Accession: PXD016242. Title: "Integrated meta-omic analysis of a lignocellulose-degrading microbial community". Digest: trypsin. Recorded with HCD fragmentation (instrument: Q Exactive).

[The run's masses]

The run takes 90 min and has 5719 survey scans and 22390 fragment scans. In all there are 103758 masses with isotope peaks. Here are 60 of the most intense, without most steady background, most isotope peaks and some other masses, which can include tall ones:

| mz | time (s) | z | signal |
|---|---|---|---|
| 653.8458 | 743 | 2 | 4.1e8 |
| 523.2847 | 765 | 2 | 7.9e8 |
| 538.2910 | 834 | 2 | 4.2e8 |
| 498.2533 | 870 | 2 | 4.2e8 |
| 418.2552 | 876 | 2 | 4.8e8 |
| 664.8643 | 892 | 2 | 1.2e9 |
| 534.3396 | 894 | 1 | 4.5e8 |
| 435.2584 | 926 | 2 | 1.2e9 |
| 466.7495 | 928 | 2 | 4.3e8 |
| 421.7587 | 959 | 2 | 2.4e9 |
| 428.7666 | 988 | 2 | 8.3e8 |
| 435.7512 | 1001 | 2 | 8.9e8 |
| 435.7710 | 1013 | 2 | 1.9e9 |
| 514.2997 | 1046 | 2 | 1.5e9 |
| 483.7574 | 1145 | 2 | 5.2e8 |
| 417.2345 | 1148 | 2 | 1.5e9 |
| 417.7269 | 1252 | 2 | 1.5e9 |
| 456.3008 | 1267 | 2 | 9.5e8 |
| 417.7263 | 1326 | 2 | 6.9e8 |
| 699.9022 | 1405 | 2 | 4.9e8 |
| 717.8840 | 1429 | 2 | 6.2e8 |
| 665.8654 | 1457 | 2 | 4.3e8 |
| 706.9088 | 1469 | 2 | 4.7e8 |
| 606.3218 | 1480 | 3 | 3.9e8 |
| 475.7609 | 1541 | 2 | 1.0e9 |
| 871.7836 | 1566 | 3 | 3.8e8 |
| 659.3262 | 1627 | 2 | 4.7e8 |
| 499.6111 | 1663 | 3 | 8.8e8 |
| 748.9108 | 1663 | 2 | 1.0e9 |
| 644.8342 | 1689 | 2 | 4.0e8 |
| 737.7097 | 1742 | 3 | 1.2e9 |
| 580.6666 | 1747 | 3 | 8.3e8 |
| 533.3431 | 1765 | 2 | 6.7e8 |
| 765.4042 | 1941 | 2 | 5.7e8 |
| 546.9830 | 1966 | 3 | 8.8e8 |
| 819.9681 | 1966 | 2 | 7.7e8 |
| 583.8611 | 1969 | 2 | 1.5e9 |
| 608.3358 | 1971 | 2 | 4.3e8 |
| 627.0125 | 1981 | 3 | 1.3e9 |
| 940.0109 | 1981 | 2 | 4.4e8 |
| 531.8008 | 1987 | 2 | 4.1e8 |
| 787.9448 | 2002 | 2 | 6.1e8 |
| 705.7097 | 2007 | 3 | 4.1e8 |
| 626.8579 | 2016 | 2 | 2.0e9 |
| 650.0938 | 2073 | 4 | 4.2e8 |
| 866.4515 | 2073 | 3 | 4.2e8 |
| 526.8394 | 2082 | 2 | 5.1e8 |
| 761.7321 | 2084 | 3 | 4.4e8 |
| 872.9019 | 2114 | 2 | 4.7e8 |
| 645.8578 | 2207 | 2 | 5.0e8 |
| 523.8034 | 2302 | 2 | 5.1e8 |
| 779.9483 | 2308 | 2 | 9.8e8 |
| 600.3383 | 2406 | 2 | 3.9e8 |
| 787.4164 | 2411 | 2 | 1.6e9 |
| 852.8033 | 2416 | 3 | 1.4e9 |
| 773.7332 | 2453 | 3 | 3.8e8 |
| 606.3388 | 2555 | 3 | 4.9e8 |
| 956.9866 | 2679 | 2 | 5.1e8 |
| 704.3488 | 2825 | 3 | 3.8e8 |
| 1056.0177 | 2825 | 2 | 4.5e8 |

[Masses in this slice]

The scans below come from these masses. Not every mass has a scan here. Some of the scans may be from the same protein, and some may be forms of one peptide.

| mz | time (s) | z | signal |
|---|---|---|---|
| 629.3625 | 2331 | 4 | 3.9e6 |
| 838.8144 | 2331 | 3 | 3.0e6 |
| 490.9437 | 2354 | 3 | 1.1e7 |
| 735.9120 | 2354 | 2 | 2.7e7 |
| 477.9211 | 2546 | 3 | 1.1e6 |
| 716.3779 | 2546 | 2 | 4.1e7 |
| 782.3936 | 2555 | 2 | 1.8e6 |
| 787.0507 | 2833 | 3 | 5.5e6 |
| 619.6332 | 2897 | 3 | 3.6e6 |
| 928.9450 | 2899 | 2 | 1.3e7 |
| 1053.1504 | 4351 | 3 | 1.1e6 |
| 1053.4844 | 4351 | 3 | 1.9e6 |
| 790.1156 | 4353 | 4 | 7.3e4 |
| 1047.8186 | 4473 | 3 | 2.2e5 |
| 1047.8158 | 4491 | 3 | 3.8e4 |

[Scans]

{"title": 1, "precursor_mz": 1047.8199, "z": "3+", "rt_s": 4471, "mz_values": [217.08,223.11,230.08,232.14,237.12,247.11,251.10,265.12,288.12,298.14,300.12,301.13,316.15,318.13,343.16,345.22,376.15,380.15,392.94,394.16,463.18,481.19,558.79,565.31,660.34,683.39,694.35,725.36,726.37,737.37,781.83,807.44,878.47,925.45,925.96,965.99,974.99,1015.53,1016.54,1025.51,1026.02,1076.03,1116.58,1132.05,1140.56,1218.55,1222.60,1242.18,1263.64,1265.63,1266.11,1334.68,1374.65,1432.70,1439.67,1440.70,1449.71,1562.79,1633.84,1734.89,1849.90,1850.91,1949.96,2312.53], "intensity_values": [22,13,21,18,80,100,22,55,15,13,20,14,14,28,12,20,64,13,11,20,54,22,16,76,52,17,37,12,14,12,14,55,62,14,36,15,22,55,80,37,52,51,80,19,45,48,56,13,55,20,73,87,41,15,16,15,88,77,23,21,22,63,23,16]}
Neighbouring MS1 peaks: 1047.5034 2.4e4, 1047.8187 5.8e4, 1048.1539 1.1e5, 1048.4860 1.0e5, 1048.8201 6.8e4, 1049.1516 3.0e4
Peak annotations: y2 +GR (232.14); y3 +L (345.22); y5 +GY (565.31); y6 +E (694.35); y7 +L (807.44); y8 +A (878.47); y9 +H (1015.53); y10 +T (1116.58); y10^2 (558.79); y11 +F (1263.64); y12 +A (1334.68); y13 +D (1449.71); y13^2 (725.36); y14 +L (1562.79); y15 +A (1633.84); y16 +T (1734.89); y17 +D (1849.90); y18^2 +V (974.99); y19^2 +T (1025.51); y20^2 +T (1076.03); y21^2 +E (1140.56); y25^2 (1374.65); b2 +YT (265.12); b3 +E (394.16); b4 +S (481.19); y18-18^2 (965.99); y21-17^2 (1132.05); b2-18 (247.11); b3-18 (376.15); b4-18 (463.18); a2 (237.12); ES internal (217.08); SY-28 internal (223.11); SY internal (251.10); DTA internal (288.12); TVD-18 internal (298.14); TES-18 internal (300.12); TVD internal (316.15); TES internal (318.13); SYE internal (380.15); y19^2 iso1 (1026.02)
Assignment: YTESMSYETTVDTALDAFTHALEGYLGR
Confidence in the match: 99%
Alternative assignments: none
From: Iron-containing alcohol dehydrogenase (Cthe_2579, A3DIK0, Acetivibrio thermocellus)

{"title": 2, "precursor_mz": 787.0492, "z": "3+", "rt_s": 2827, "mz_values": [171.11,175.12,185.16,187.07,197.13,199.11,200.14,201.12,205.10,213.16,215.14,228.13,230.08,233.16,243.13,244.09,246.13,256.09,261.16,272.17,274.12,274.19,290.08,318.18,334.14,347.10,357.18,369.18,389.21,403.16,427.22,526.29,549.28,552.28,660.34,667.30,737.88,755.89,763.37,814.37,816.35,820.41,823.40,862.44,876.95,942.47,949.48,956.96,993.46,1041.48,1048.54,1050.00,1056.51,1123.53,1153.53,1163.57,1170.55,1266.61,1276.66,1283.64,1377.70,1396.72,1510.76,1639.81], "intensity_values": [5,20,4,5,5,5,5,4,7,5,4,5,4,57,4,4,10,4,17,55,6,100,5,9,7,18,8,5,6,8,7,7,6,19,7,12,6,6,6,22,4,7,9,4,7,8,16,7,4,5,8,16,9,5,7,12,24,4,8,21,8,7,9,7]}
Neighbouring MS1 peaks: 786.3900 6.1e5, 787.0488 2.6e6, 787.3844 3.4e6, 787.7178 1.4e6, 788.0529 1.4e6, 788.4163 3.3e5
Peak annotations: y1 +R (175.12); y2 +V (274.19); y3 +D (389.21); y4 +Y (552.28); y5 +D (667.30); y6 +F (814.37); y7 +K (942.47); y8 +N (1056.51); y9 +N (1170.55); y10 +L (1283.64); y11 +L (1396.72); y12 +N (1510.76); y12^2 (755.89); y13 +E (1639.81); y13^2 (820.41); y14^2 +L (876.95); y15^2 +C(+57.02) (956.96); y17^2 +GE (1050.00); y18^2 +F (1123.53); b2 +IF (261.16); b3 +G (318.18); y9-17 (1153.53); y10-17 (1266.61); y17-17^2 (1041.48); a2 (233.16); GE internal (187.07); NL-28 internal (200.14); FG internal (205.10); LE-28 internal (215.14); NL internal (228.13); LE internal (243.13); EN internal (244.09); C(+57.02)L-28 internal (246.13); C(+57.02)L internal (274.12); EC(+57.02) internal (290.08); FGE internal (334.14); GEC(+57.02) internal (347.10); LEN internal (357.18); EC(+57.02)L internal (403.16)
Assignment: IFGEC(+57.02)LENLLNNKFDYDVR
Confidence in the match: 99%
Alternative assignments: none
From: Iron-containing alcohol dehydrogenase (Cthe_2579, A3DIK0, Acetivibrio thermocellus)

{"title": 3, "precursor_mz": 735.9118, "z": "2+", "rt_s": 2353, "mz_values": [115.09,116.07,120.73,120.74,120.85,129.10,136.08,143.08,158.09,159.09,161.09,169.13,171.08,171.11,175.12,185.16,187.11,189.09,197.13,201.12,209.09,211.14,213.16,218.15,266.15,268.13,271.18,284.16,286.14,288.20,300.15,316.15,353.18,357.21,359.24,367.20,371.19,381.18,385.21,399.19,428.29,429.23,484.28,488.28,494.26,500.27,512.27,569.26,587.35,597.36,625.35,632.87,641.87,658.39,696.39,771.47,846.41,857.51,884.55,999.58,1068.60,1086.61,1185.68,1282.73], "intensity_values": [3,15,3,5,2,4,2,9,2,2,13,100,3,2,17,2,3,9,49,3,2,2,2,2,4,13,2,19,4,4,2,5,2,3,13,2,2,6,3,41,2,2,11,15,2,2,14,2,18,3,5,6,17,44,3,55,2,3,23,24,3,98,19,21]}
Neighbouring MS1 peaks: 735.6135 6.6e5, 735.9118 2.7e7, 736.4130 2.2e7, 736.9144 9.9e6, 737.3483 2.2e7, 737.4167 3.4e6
Peak annotations: y1 +R (175.12); y2 +I (288.20); y3 +A (359.24); y4 +E (488.28); y5 +V (587.35); y6 +A (658.39); y7 +L (771.47); y8 +I (884.55); y9 +D (999.58); y10 +S (1086.61); y11 +V (1185.68); y12 +P (1282.73); y12^2 (641.87); b2 +ST (189.09); b3 +P (286.14); b4 +V (385.21); y1-17 (158.09); y2-17 (271.18); y10-18 (1068.60); y12-18^2 (632.87); b2-18 (171.08); b3-18 (268.13); b4-18 (367.20); b6-18 (569.26); a2 (161.09); a4 (357.21); PV-28 internal (169.13); AV internal (171.11); VS internal (187.11); PV internal (197.13); PVS-18 internal (266.15); PVS internal (284.16); AVE internal (300.15); SDI internal (316.15); AVEA internal (371.19); PVSD internal (399.19); SDIL internal (429.23); PVSDI internal (512.27); PVSDIL internal (625.35)
Assignment: STPVSDILAVEAIR
Confidence in the match: 99%
Alternative assignments: none
From: Iron-containing alcohol dehydrogenase (Cthe_2579, A3DIK0, Acetivibrio thermocellus)

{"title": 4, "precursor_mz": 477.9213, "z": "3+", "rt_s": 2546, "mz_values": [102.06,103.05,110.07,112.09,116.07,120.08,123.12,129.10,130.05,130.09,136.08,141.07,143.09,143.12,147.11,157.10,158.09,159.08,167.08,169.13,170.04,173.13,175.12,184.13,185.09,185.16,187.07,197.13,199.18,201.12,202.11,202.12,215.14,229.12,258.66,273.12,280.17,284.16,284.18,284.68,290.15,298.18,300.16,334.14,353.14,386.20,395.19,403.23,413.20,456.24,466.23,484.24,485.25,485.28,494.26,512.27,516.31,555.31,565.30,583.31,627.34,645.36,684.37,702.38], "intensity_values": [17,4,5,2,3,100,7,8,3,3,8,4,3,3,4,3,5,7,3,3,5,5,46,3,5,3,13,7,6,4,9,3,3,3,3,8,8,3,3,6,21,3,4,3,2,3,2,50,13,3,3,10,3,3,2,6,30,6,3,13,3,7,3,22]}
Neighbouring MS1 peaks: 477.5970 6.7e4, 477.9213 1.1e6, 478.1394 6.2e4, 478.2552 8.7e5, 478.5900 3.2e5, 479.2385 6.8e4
Peak annotations: y1 +R (175.12); y2 +D (290.15); y3 +I (403.23); y3^2 (202.12); y4 +I (516.31); y4^2 (258.66); y5 +E (645.36); y6 +G (702.38); b2 +VP (197.13); b3 +S (284.16); b5 +ID (512.27); b6 +A (583.31); y1-17 (158.09); y2-17 (273.12); y3-17 (386.20); y5-18 (627.34); y6-18 (684.37); b5-18 (494.26); b6-18 (565.30); a2 (169.13); a6 (555.31); PS-28 internal (157.10); DA-28 internal (159.08); PS-18 internal (167.08); SI-28 internal (173.13); PS internal (185.09); DA internal (187.07); SI internal (201.12); ID internal (229.12); PSI-18 internal (280.17); PSI internal (298.18); IDA internal (300.16); DAF internal (334.14); PSID internal (413.20); PSIDA internal (484.24); imm(E) (102.06); imm(R-17) (112.09); imm(F) (120.08)
Assignment: VPSIDAFGEIIDR
Confidence in the match: 99%
Alternative assignments: none
From: Iron-containing alcohol dehydrogenase (Cthe_2579, A3DIK0, Acetivibrio thermocellus)

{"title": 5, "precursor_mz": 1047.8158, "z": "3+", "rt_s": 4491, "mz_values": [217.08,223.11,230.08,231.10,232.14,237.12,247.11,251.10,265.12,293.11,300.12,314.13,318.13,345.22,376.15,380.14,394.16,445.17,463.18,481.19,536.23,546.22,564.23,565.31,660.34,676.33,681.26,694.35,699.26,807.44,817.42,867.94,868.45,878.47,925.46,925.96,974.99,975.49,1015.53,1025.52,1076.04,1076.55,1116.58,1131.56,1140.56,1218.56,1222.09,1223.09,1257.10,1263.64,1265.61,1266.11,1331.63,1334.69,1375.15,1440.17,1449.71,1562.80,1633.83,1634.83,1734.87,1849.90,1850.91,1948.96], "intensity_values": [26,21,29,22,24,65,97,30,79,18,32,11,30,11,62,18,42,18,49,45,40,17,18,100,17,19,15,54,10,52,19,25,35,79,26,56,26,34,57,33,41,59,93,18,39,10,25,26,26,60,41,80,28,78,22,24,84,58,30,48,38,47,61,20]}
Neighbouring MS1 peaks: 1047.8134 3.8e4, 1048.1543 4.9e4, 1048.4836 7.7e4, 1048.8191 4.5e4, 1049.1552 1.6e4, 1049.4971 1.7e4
The same precursor as scan 1 and at about the same time. The peaks in common include that scan's y14, y15, y16, y17, y18^2, y19^2, y20^2 and y21^2.
Peak annotations: y2 +GR (232.14); y3 +L (345.22); y5 +GY (565.31); y6 +E (694.35); y7 +L (807.44); y8 +A (878.47); y9 +H (1015.53); y10 +T (1116.58); y11 +F (1263.64); y12 +A (1334.69); y13 +D (1449.71); y14 +L (1562.80); y15 +A (1633.83); y15^2 (817.42); y16 +T (1734.87); y16^2 (867.94); y17 +D (1849.90); y17^2 (925.46); y18 +V (1948.96); y18^2 (974.99); y19^2 +T (1025.52); y20^2 +T (1076.04); y21^2 +E (1140.56); y22^2 +Y (1222.09); y23^2 +S (1265.61); b2 +YT (265.12); b3 +E (394.16); b4 +S (481.19); b6 +MS (699.26); y21-18^2 (1131.56); y23-17^2 (1257.10); b2-18 (247.11); b3-18 (376.15); b4-18 (463.18); b6-18 (681.26); a2 (237.12); ES internal (217.08); SY-28 internal (223.11); TE internal (231.10); SY internal (251.10); YE internal (293.11); TES-18 internal (300.12); TES internal (318.13); SYE internal (380.14); y16^2 iso1 (868.45); y17^2 iso1 (925.96); y18^2 iso1 (975.49); y20^2 iso1 (1076.55); y23^2 iso1 (1266.11); y15 iso1 (1634.83); y17 iso1 (1850.91)
Assignment: YTESMSYETTVDTALDAFTHALEGYLGR
Confidence in the match: 99%
Alternative assignments: none
From: Iron-containing alcohol dehydrogenase (Cthe_2579, A3DIK0, Acetivibrio thermocellus)

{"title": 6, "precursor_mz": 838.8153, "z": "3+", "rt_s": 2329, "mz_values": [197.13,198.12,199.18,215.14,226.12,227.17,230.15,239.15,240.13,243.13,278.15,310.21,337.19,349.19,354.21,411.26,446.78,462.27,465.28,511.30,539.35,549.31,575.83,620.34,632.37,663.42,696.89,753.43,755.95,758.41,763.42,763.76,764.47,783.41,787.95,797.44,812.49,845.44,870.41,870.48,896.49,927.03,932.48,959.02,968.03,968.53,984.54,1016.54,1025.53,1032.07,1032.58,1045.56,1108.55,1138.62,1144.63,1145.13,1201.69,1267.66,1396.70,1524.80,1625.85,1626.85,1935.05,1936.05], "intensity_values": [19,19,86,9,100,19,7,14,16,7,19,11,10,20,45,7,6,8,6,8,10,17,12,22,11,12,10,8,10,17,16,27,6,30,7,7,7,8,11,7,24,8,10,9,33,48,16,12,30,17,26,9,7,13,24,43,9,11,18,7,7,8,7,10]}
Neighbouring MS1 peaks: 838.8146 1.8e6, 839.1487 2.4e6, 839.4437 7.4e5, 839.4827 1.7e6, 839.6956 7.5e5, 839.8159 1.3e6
Peak annotations: y2 +MK (278.15); y3 +A (349.19); y4 +L (462.27); y5 +S (549.31); y6 +A (620.34); y7 +Y (783.41); y8 +L (896.49); y9 +E (1025.53); y10 +I (1138.62); y11 +E (1267.66); y12 +E (1396.70); y13 +K (1524.80); y14 +T (1625.85); y17 +PVL (1935.05); y17^2 (968.03); y18^2 +K (1032.07); y20^2 +PQ (1144.63); y20^3 (763.42); b2 +LI (227.17); y17-18^2 (959.02); a2 (199.18); PVL internal (310.21); PQK internal (354.21); PVLT internal (411.26); PVLTK internal (539.35); PQKPVL internal (663.42); y20^3 iso1 (763.76); y17^2 iso1 (968.53); y18^2 iso1 (1032.58); y20^2 iso1 (1145.13); y14 iso1 (1626.85); y17 iso1 (1936.05)
Assignment: LIPQKPVLTKEEIELYASLAMK
Confidence in the match: 99%
Alternative assignments: none
From: Iron-containing alcohol dehydrogenase (Cthe_2579, A3DIK0, Acetivibrio thermocellus)

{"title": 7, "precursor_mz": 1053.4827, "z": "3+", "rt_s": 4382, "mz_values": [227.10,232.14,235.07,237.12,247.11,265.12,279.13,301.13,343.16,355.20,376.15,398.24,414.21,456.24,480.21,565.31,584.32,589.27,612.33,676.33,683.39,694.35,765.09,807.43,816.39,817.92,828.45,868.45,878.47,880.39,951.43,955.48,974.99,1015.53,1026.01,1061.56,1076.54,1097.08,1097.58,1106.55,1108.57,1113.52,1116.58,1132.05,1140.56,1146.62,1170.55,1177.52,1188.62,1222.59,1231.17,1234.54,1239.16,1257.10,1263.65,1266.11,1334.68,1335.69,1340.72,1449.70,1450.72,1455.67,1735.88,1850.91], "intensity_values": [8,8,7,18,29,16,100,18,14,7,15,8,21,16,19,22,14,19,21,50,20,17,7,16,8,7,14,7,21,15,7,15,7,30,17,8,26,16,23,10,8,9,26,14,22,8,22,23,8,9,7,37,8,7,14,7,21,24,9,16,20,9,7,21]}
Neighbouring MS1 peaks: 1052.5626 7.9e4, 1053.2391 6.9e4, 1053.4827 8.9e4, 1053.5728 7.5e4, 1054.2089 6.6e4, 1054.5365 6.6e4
Peak annotations: y2 +GR (232.14); y5 +GYL (565.31); y6 +E (694.35); y7 +L (807.43); y8 +A (878.47); y9 +H (1015.53); y10 +T (1116.58); y11 +F (1263.65); y12 +A (1334.68); y13 +D (1449.70); y18^2 (974.99); y21^2 +ETT (1140.56); b2 +YT (265.12); y6-18 (676.33); y21-17^2 (1132.05); y23-17^2 (1257.10); b2-18 (247.11); b3-18 (376.15); a2 (237.12); y12 iso1 (1335.69); y13 iso1 (1450.72)
Assignment: YTESM(+15.99)SYETTVDTALDAFTHALEGYLGR picked at isotope +1
Confidence in the match: 90%
Alternative assignments: none
From: Iron-containing alcohol dehydrogenase (Cthe_2579, A3DIK0, Acetivibrio thermocellus)

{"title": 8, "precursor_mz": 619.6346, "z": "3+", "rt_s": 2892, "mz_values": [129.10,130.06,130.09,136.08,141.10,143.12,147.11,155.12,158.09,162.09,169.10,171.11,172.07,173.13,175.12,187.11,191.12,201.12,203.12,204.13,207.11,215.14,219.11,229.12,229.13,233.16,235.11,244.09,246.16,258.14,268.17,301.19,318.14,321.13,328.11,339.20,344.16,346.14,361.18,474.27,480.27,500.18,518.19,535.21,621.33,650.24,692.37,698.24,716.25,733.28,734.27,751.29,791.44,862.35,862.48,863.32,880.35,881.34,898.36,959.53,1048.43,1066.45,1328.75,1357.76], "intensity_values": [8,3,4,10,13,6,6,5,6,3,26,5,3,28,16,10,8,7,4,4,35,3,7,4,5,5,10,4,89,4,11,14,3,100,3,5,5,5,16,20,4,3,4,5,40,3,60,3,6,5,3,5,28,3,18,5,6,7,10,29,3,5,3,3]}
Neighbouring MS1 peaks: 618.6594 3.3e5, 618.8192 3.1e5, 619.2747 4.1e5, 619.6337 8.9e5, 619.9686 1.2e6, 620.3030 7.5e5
Peak annotations: y1 +R (175.12); y2 +A (246.16); y3 +D (361.18); y4 +I (474.27); y5 +F (621.33); y6 +A (692.37); y7 +V (791.44); y8 +A (862.48); y9 +P (959.53); y9^2 (480.27); b2 +SF (235.11); b5 +GNE (535.21); b6 +D (650.24); b7 +T (751.29); b8 +F (898.36); b10 +PA (1066.45); y1-17 (158.09); y2-17 (229.13); y3-17 (344.16); b5-17 (518.19); b7-18 (733.28); b7-17 (734.27); b8-18 (880.35); b10-18 (1048.43); a2 (207.11); PA-28 internal (141.10); AV-28 internal (143.12); PA internal (169.10); AV internal (171.11); GN internal (172.07); AF-28 internal (191.12); ID-28 internal (201.12); AF internal (219.11); ID internal (229.12); NE internal (244.09); PAV internal (268.17); PAVA internal (339.20)
Assignment: SFGNEDTFPAVAFIDAR
Confidence in the match: 99%
Alternative assignments: none
From: Iron-containing alcohol dehydrogenase (Cthe_2579, A3DIK0, Acetivibrio thermocellus)

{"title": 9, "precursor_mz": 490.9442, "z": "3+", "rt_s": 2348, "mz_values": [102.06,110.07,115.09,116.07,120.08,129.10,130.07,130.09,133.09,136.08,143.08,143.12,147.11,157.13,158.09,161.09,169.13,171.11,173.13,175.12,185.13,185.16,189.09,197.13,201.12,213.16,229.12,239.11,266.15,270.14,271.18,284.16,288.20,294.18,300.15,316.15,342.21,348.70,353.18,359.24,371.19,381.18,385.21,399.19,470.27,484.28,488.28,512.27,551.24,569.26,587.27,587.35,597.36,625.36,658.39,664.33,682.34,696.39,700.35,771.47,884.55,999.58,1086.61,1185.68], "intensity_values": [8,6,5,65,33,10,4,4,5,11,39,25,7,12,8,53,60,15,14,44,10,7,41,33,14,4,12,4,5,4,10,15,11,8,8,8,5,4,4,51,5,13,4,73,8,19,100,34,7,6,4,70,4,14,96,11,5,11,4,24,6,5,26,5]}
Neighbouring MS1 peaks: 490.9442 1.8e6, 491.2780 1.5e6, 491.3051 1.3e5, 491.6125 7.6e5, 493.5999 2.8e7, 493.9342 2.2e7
The same neutral mass as scan 3, at another charge and at about the same time. Recurring here: scan 3's y4, y5, y6, y7, y8, y9, y10 and y11.
Peak annotations: y1 +R (175.12); y2 +I (288.20); y3 +A (359.24); y4 +E (488.28); y5 +V (587.35); y5^2 (294.18); y6 +A (658.39); y7 +L (771.47); y8 +I (884.55); y9 +D (999.58); y10 +S (1086.61); y11 +V (1185.68); b2 +ST (189.09); b4 +PV (385.21); b6 +SD (587.27); b7 +I (700.35); y1-17 (158.09); y2-17 (271.18); y3-17 (342.21); y4-18 (470.27); b6-18 (569.26); b7-18 (682.34); a2 (161.09); AV-28 internal (143.12); LA-28 internal (157.13); PV-28 internal (169.13); AV internal (171.11); LA internal (185.13); PV internal (197.13); DI-28 internal (201.12); DI internal (229.12); PVS-18 internal (266.15); PVS internal (284.16); AVE internal (300.15); SDI internal (316.15); AVEA internal (371.19); PVSD internal (399.19); PVSDI internal (512.27); PVSDIL internal (625.36); imm(E) (102.06)
Assignment: STPVSDILAVEAIR
Confidence in the match: 99%
Alternative assignments: none
From: Iron-containing alcohol dehydrogenase (Cthe_2579, A3DIK0, Acetivibrio thermocellus)

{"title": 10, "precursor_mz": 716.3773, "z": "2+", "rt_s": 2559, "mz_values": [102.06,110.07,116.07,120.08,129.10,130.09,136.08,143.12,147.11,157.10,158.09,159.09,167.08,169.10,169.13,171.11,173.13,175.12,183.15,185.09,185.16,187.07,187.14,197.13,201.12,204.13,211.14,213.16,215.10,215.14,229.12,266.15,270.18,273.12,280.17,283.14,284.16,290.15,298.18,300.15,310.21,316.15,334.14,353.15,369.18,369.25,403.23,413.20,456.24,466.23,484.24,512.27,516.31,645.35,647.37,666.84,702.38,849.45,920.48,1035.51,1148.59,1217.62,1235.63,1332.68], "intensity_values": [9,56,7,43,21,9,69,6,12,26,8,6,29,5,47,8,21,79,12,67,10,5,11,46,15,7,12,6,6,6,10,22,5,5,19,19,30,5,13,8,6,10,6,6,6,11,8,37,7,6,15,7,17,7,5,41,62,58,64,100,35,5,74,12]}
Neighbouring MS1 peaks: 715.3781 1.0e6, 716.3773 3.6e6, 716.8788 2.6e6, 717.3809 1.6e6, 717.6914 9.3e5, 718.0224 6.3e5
The same neutral mass as scan 4, at another charge and at about the same time. Shared peaks include that scan's b3, b5, y1, y2, y3, y4, y5 and y6.
Peak annotations: y1 +R (175.12); y2 +D (290.15); y3 +I (403.23); y4 +I (516.31); y5 +E (645.35); y6 +G (702.38); y7 +F (849.45); y8 +A (920.48); y9 +D (1035.51); y10 +I (1148.59); y11 +S (1235.63); y12 +P (1332.68); y12^2 (666.84); b2 +VP (197.13); b3 +S (284.16); b5 +ID (512.27); y1-17 (158.09); y2-17 (273.12); y11-18 (1217.62); b3-18 (266.15); a2 (169.13); PS-28 internal (157.10); PS-18 internal (167.08); SI-28 internal (173.13); PS internal (185.09); DA internal (187.07); SI internal (201.12); ID internal (229.12); PSI-18 internal (280.17); PSI internal (298.18); IDA internal (300.15); SID internal (316.15); DAF internal (334.14); PSID internal (413.20); PSIDA internal (484.24); imm(E) (102.06); imm(F) (120.08)
Assignment: VPSIDAFGEIIDR
Confidence in the match: 99%
Alternative assignments: none
From: Iron-containing alcohol dehydrogenase (Cthe_2579, A3DIK0, Acetivibrio thermocellus)

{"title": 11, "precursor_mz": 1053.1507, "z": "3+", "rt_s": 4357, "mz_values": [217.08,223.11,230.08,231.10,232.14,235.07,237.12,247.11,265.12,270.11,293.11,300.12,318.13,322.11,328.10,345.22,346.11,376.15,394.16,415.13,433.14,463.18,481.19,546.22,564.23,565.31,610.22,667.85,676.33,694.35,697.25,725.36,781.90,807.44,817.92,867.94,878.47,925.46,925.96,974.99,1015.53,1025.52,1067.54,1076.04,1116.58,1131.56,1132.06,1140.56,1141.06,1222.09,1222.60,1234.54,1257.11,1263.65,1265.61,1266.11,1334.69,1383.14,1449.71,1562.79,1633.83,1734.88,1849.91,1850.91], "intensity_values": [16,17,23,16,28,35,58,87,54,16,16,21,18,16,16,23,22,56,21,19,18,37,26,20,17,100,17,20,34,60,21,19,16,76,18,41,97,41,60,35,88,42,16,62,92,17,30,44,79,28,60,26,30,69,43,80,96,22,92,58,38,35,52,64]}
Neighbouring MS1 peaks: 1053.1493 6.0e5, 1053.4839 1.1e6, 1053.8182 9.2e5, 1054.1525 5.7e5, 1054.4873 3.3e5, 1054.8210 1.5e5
Compared with scan 1, this peptide measures about 15.99 Da heavier. Recurring here: scan 1's y14, y15, y16, y17, y18^2, y19^2, y20^2 and y21^2.
Peak annotations: y2 +GR (232.14); y3 +L (345.22); y5 +GY (565.31); y6 +E (694.35); y7 +L (807.44); y8 +A (878.47); y9 +H (1015.53); y10 +T (1116.58); y11 +F (1263.65); y12 +A (1334.69); y12^2 (667.85); y13 +D (1449.71); y13^2 (725.36); y14 +L (1562.79); y14^2 (781.90); y15 +A (1633.83); y16 +T (1734.88); y16^2 (867.94); y17 +D (1849.91); y17^2 (925.46); y18^2 +V (974.99); y19^2 +T (1025.52); y20^2 +T (1076.04); y21^2 +E (1140.56); y22^2 +Y (1222.09); y23^2 +S (1265.61); b2 +YT (265.12); b3 +E (394.16); b4 +S (481.19); y21-18^2 (1131.56); y21-17^2 (1132.06); b2-18 (247.11); b3-18 (376.15); b4-18 (463.18); b5-64 (564.23); b5-18 (610.22); b6-18 (697.25); a2 (237.12); ES internal (217.08); TE internal (231.10); SM(+15.99) internal (235.07); YE internal (293.11); TES-18 internal (300.12); TES internal (318.13); SM(+15.99)S internal (322.11); y17^2 iso1 (925.96); y21^2 iso1 (1141.06); y22^2 iso1 (1222.60); y23^2 iso1 (1266.11); y17 iso1 (1850.91)
Assignment: YTESM(+15.99)SYETTVDTALDAFTHALEGYLGR
Confidence in the match: 99%
Alternative assignments: none
From: Iron-containing alcohol dehydrogenase (Cthe_2579, A3DIK0, Acetivibrio thermocellus)

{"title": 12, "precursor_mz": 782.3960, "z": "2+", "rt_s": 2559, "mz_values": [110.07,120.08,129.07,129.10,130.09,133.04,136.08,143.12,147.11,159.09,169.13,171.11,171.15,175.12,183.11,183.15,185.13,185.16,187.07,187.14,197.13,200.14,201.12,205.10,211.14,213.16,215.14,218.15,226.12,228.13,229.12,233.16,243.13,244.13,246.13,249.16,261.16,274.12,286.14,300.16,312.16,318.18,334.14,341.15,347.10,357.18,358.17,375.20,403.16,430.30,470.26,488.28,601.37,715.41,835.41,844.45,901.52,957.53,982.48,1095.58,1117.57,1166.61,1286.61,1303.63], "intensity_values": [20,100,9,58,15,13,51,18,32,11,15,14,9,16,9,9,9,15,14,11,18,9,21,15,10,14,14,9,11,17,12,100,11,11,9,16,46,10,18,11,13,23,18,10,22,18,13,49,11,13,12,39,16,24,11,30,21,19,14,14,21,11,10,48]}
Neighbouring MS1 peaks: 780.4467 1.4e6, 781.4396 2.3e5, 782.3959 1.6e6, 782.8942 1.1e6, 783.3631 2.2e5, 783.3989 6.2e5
Against scan 2, the neutral mass is about 795.35 Da lighter. Recurring here: scan 2's b2 and b3. Moved by the same mass: that scan's y7 to 147.11 (y1 here), y9 to 375.20 (y3 here), y10 to 488.28 (y4 here), y11 to 601.37 (y5 here), y12 to 715.41 (y6 here).
Peak annotations: y1 +K (147.11); y3 +NN (375.20); y4 +L (488.28); y5 +L (601.37); y6 +N (715.41); y7 +E (844.45); y8 +L (957.53); y9 +C(+57.02) (1117.57); b2 +IF (261.16); b3 +G (318.18); b11 (1303.63); y1-18 (129.10); y1-17 (130.09); y2-17 (244.13); y3-17 (358.17); y8-18^2 (470.26); b11-17 (1286.61); a2 (233.16); GE internal (187.07); NL-28 internal (200.14); FG internal (205.10); LE-28 internal (215.14); NL internal (228.13); LE internal (243.13); C(+57.02)L-28 internal (246.13); C(+57.02)L internal (274.12); FGE internal (334.14); GEC(+57.02) internal (347.10); LEN internal (357.18); EC(+57.02)L internal (403.16); imm(F) (120.08); imm(C(cam)) (133.04)
Assignment: IFGEC(+57.02)LENLLNNK
Confidence in the match: 99%
Alternative assignments: none
From: Iron-containing alcohol dehydrogenase (Cthe_2579, A3DIK0, Acetivibrio thermocellus)

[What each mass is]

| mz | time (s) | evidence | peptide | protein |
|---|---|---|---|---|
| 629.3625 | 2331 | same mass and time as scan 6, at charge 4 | LIPQKPVLTKEEIELYASLAMK | Iron-containing alcohol dehydrogenase (A3DIK0) |
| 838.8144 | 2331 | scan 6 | LIPQKPVLTKEEIELYASLAMK | Iron-containing alcohol dehydrogenase (A3DIK0) |
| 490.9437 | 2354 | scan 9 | STPVSDILAVEAIR | Iron-containing alcohol dehydrogenase (A3DIK0) |
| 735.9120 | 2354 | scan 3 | STPVSDILAVEAIR | Iron-containing alcohol dehydrogenase (A3DIK0) |
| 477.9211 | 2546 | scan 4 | VPSIDAFGEIIDR | Iron-containing alcohol dehydrogenase (A3DIK0) |
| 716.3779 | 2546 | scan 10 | VPSIDAFGEIIDR | Iron-containing alcohol dehydrogenase (A3DIK0) |
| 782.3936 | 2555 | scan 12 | IFGEC(+57.02)LENLLNNK | Iron-containing alcohol dehydrogenase (A3DIK0) |
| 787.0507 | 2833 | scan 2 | IFGEC(+57.02)LENLLNNKFDYDVR | Iron-containing alcohol dehydrogenase (A3DIK0) |
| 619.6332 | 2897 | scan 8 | SFGNEDTFPAVAFIDAR | Iron-containing alcohol dehydrogenase (A3DIK0) |
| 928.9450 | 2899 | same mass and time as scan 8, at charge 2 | SFGNEDTFPAVAFIDAR | Iron-containing alcohol dehydrogenase (A3DIK0) |
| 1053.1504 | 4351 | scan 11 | YTESM(+15.99)SYETTVDTALDAFTHALEGYLGR | Iron-containing alcohol dehydrogenase (A3DIK0) |
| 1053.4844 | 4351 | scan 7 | YTESM(+15.99)SYETTVDTALDAFTHALEGYLGR picked at isotope +1 | Iron-containing alcohol dehydrogenase (A3DIK0) |
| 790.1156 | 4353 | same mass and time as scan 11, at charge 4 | YTESM(+15.99)SYETTVDTALDAFTHALEGYLGR | Iron-containing alcohol dehydrogenase (A3DIK0) |
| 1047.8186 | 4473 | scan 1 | YTESMSYETTVDTALDAFTHALEGYLGR | Iron-containing alcohol dehydrogenase (A3DIK0) |
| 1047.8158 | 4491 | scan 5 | YTESMSYETTVDTALDAFTHALEGYLGR | Iron-containing alcohol dehydrogenase (A3DIK0) |

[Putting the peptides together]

- Scans 1, 2, 3, 4, 5, 6, 7, 8, 9, 10, 11 and 12: 7 peptides of Iron-containing alcohol dehydrogenase (Cthe_2579, A3DIK0, Acetivibrio thermocellus). These scans cover residues 160-204, 206-238 and 307-341 of its 368 residues.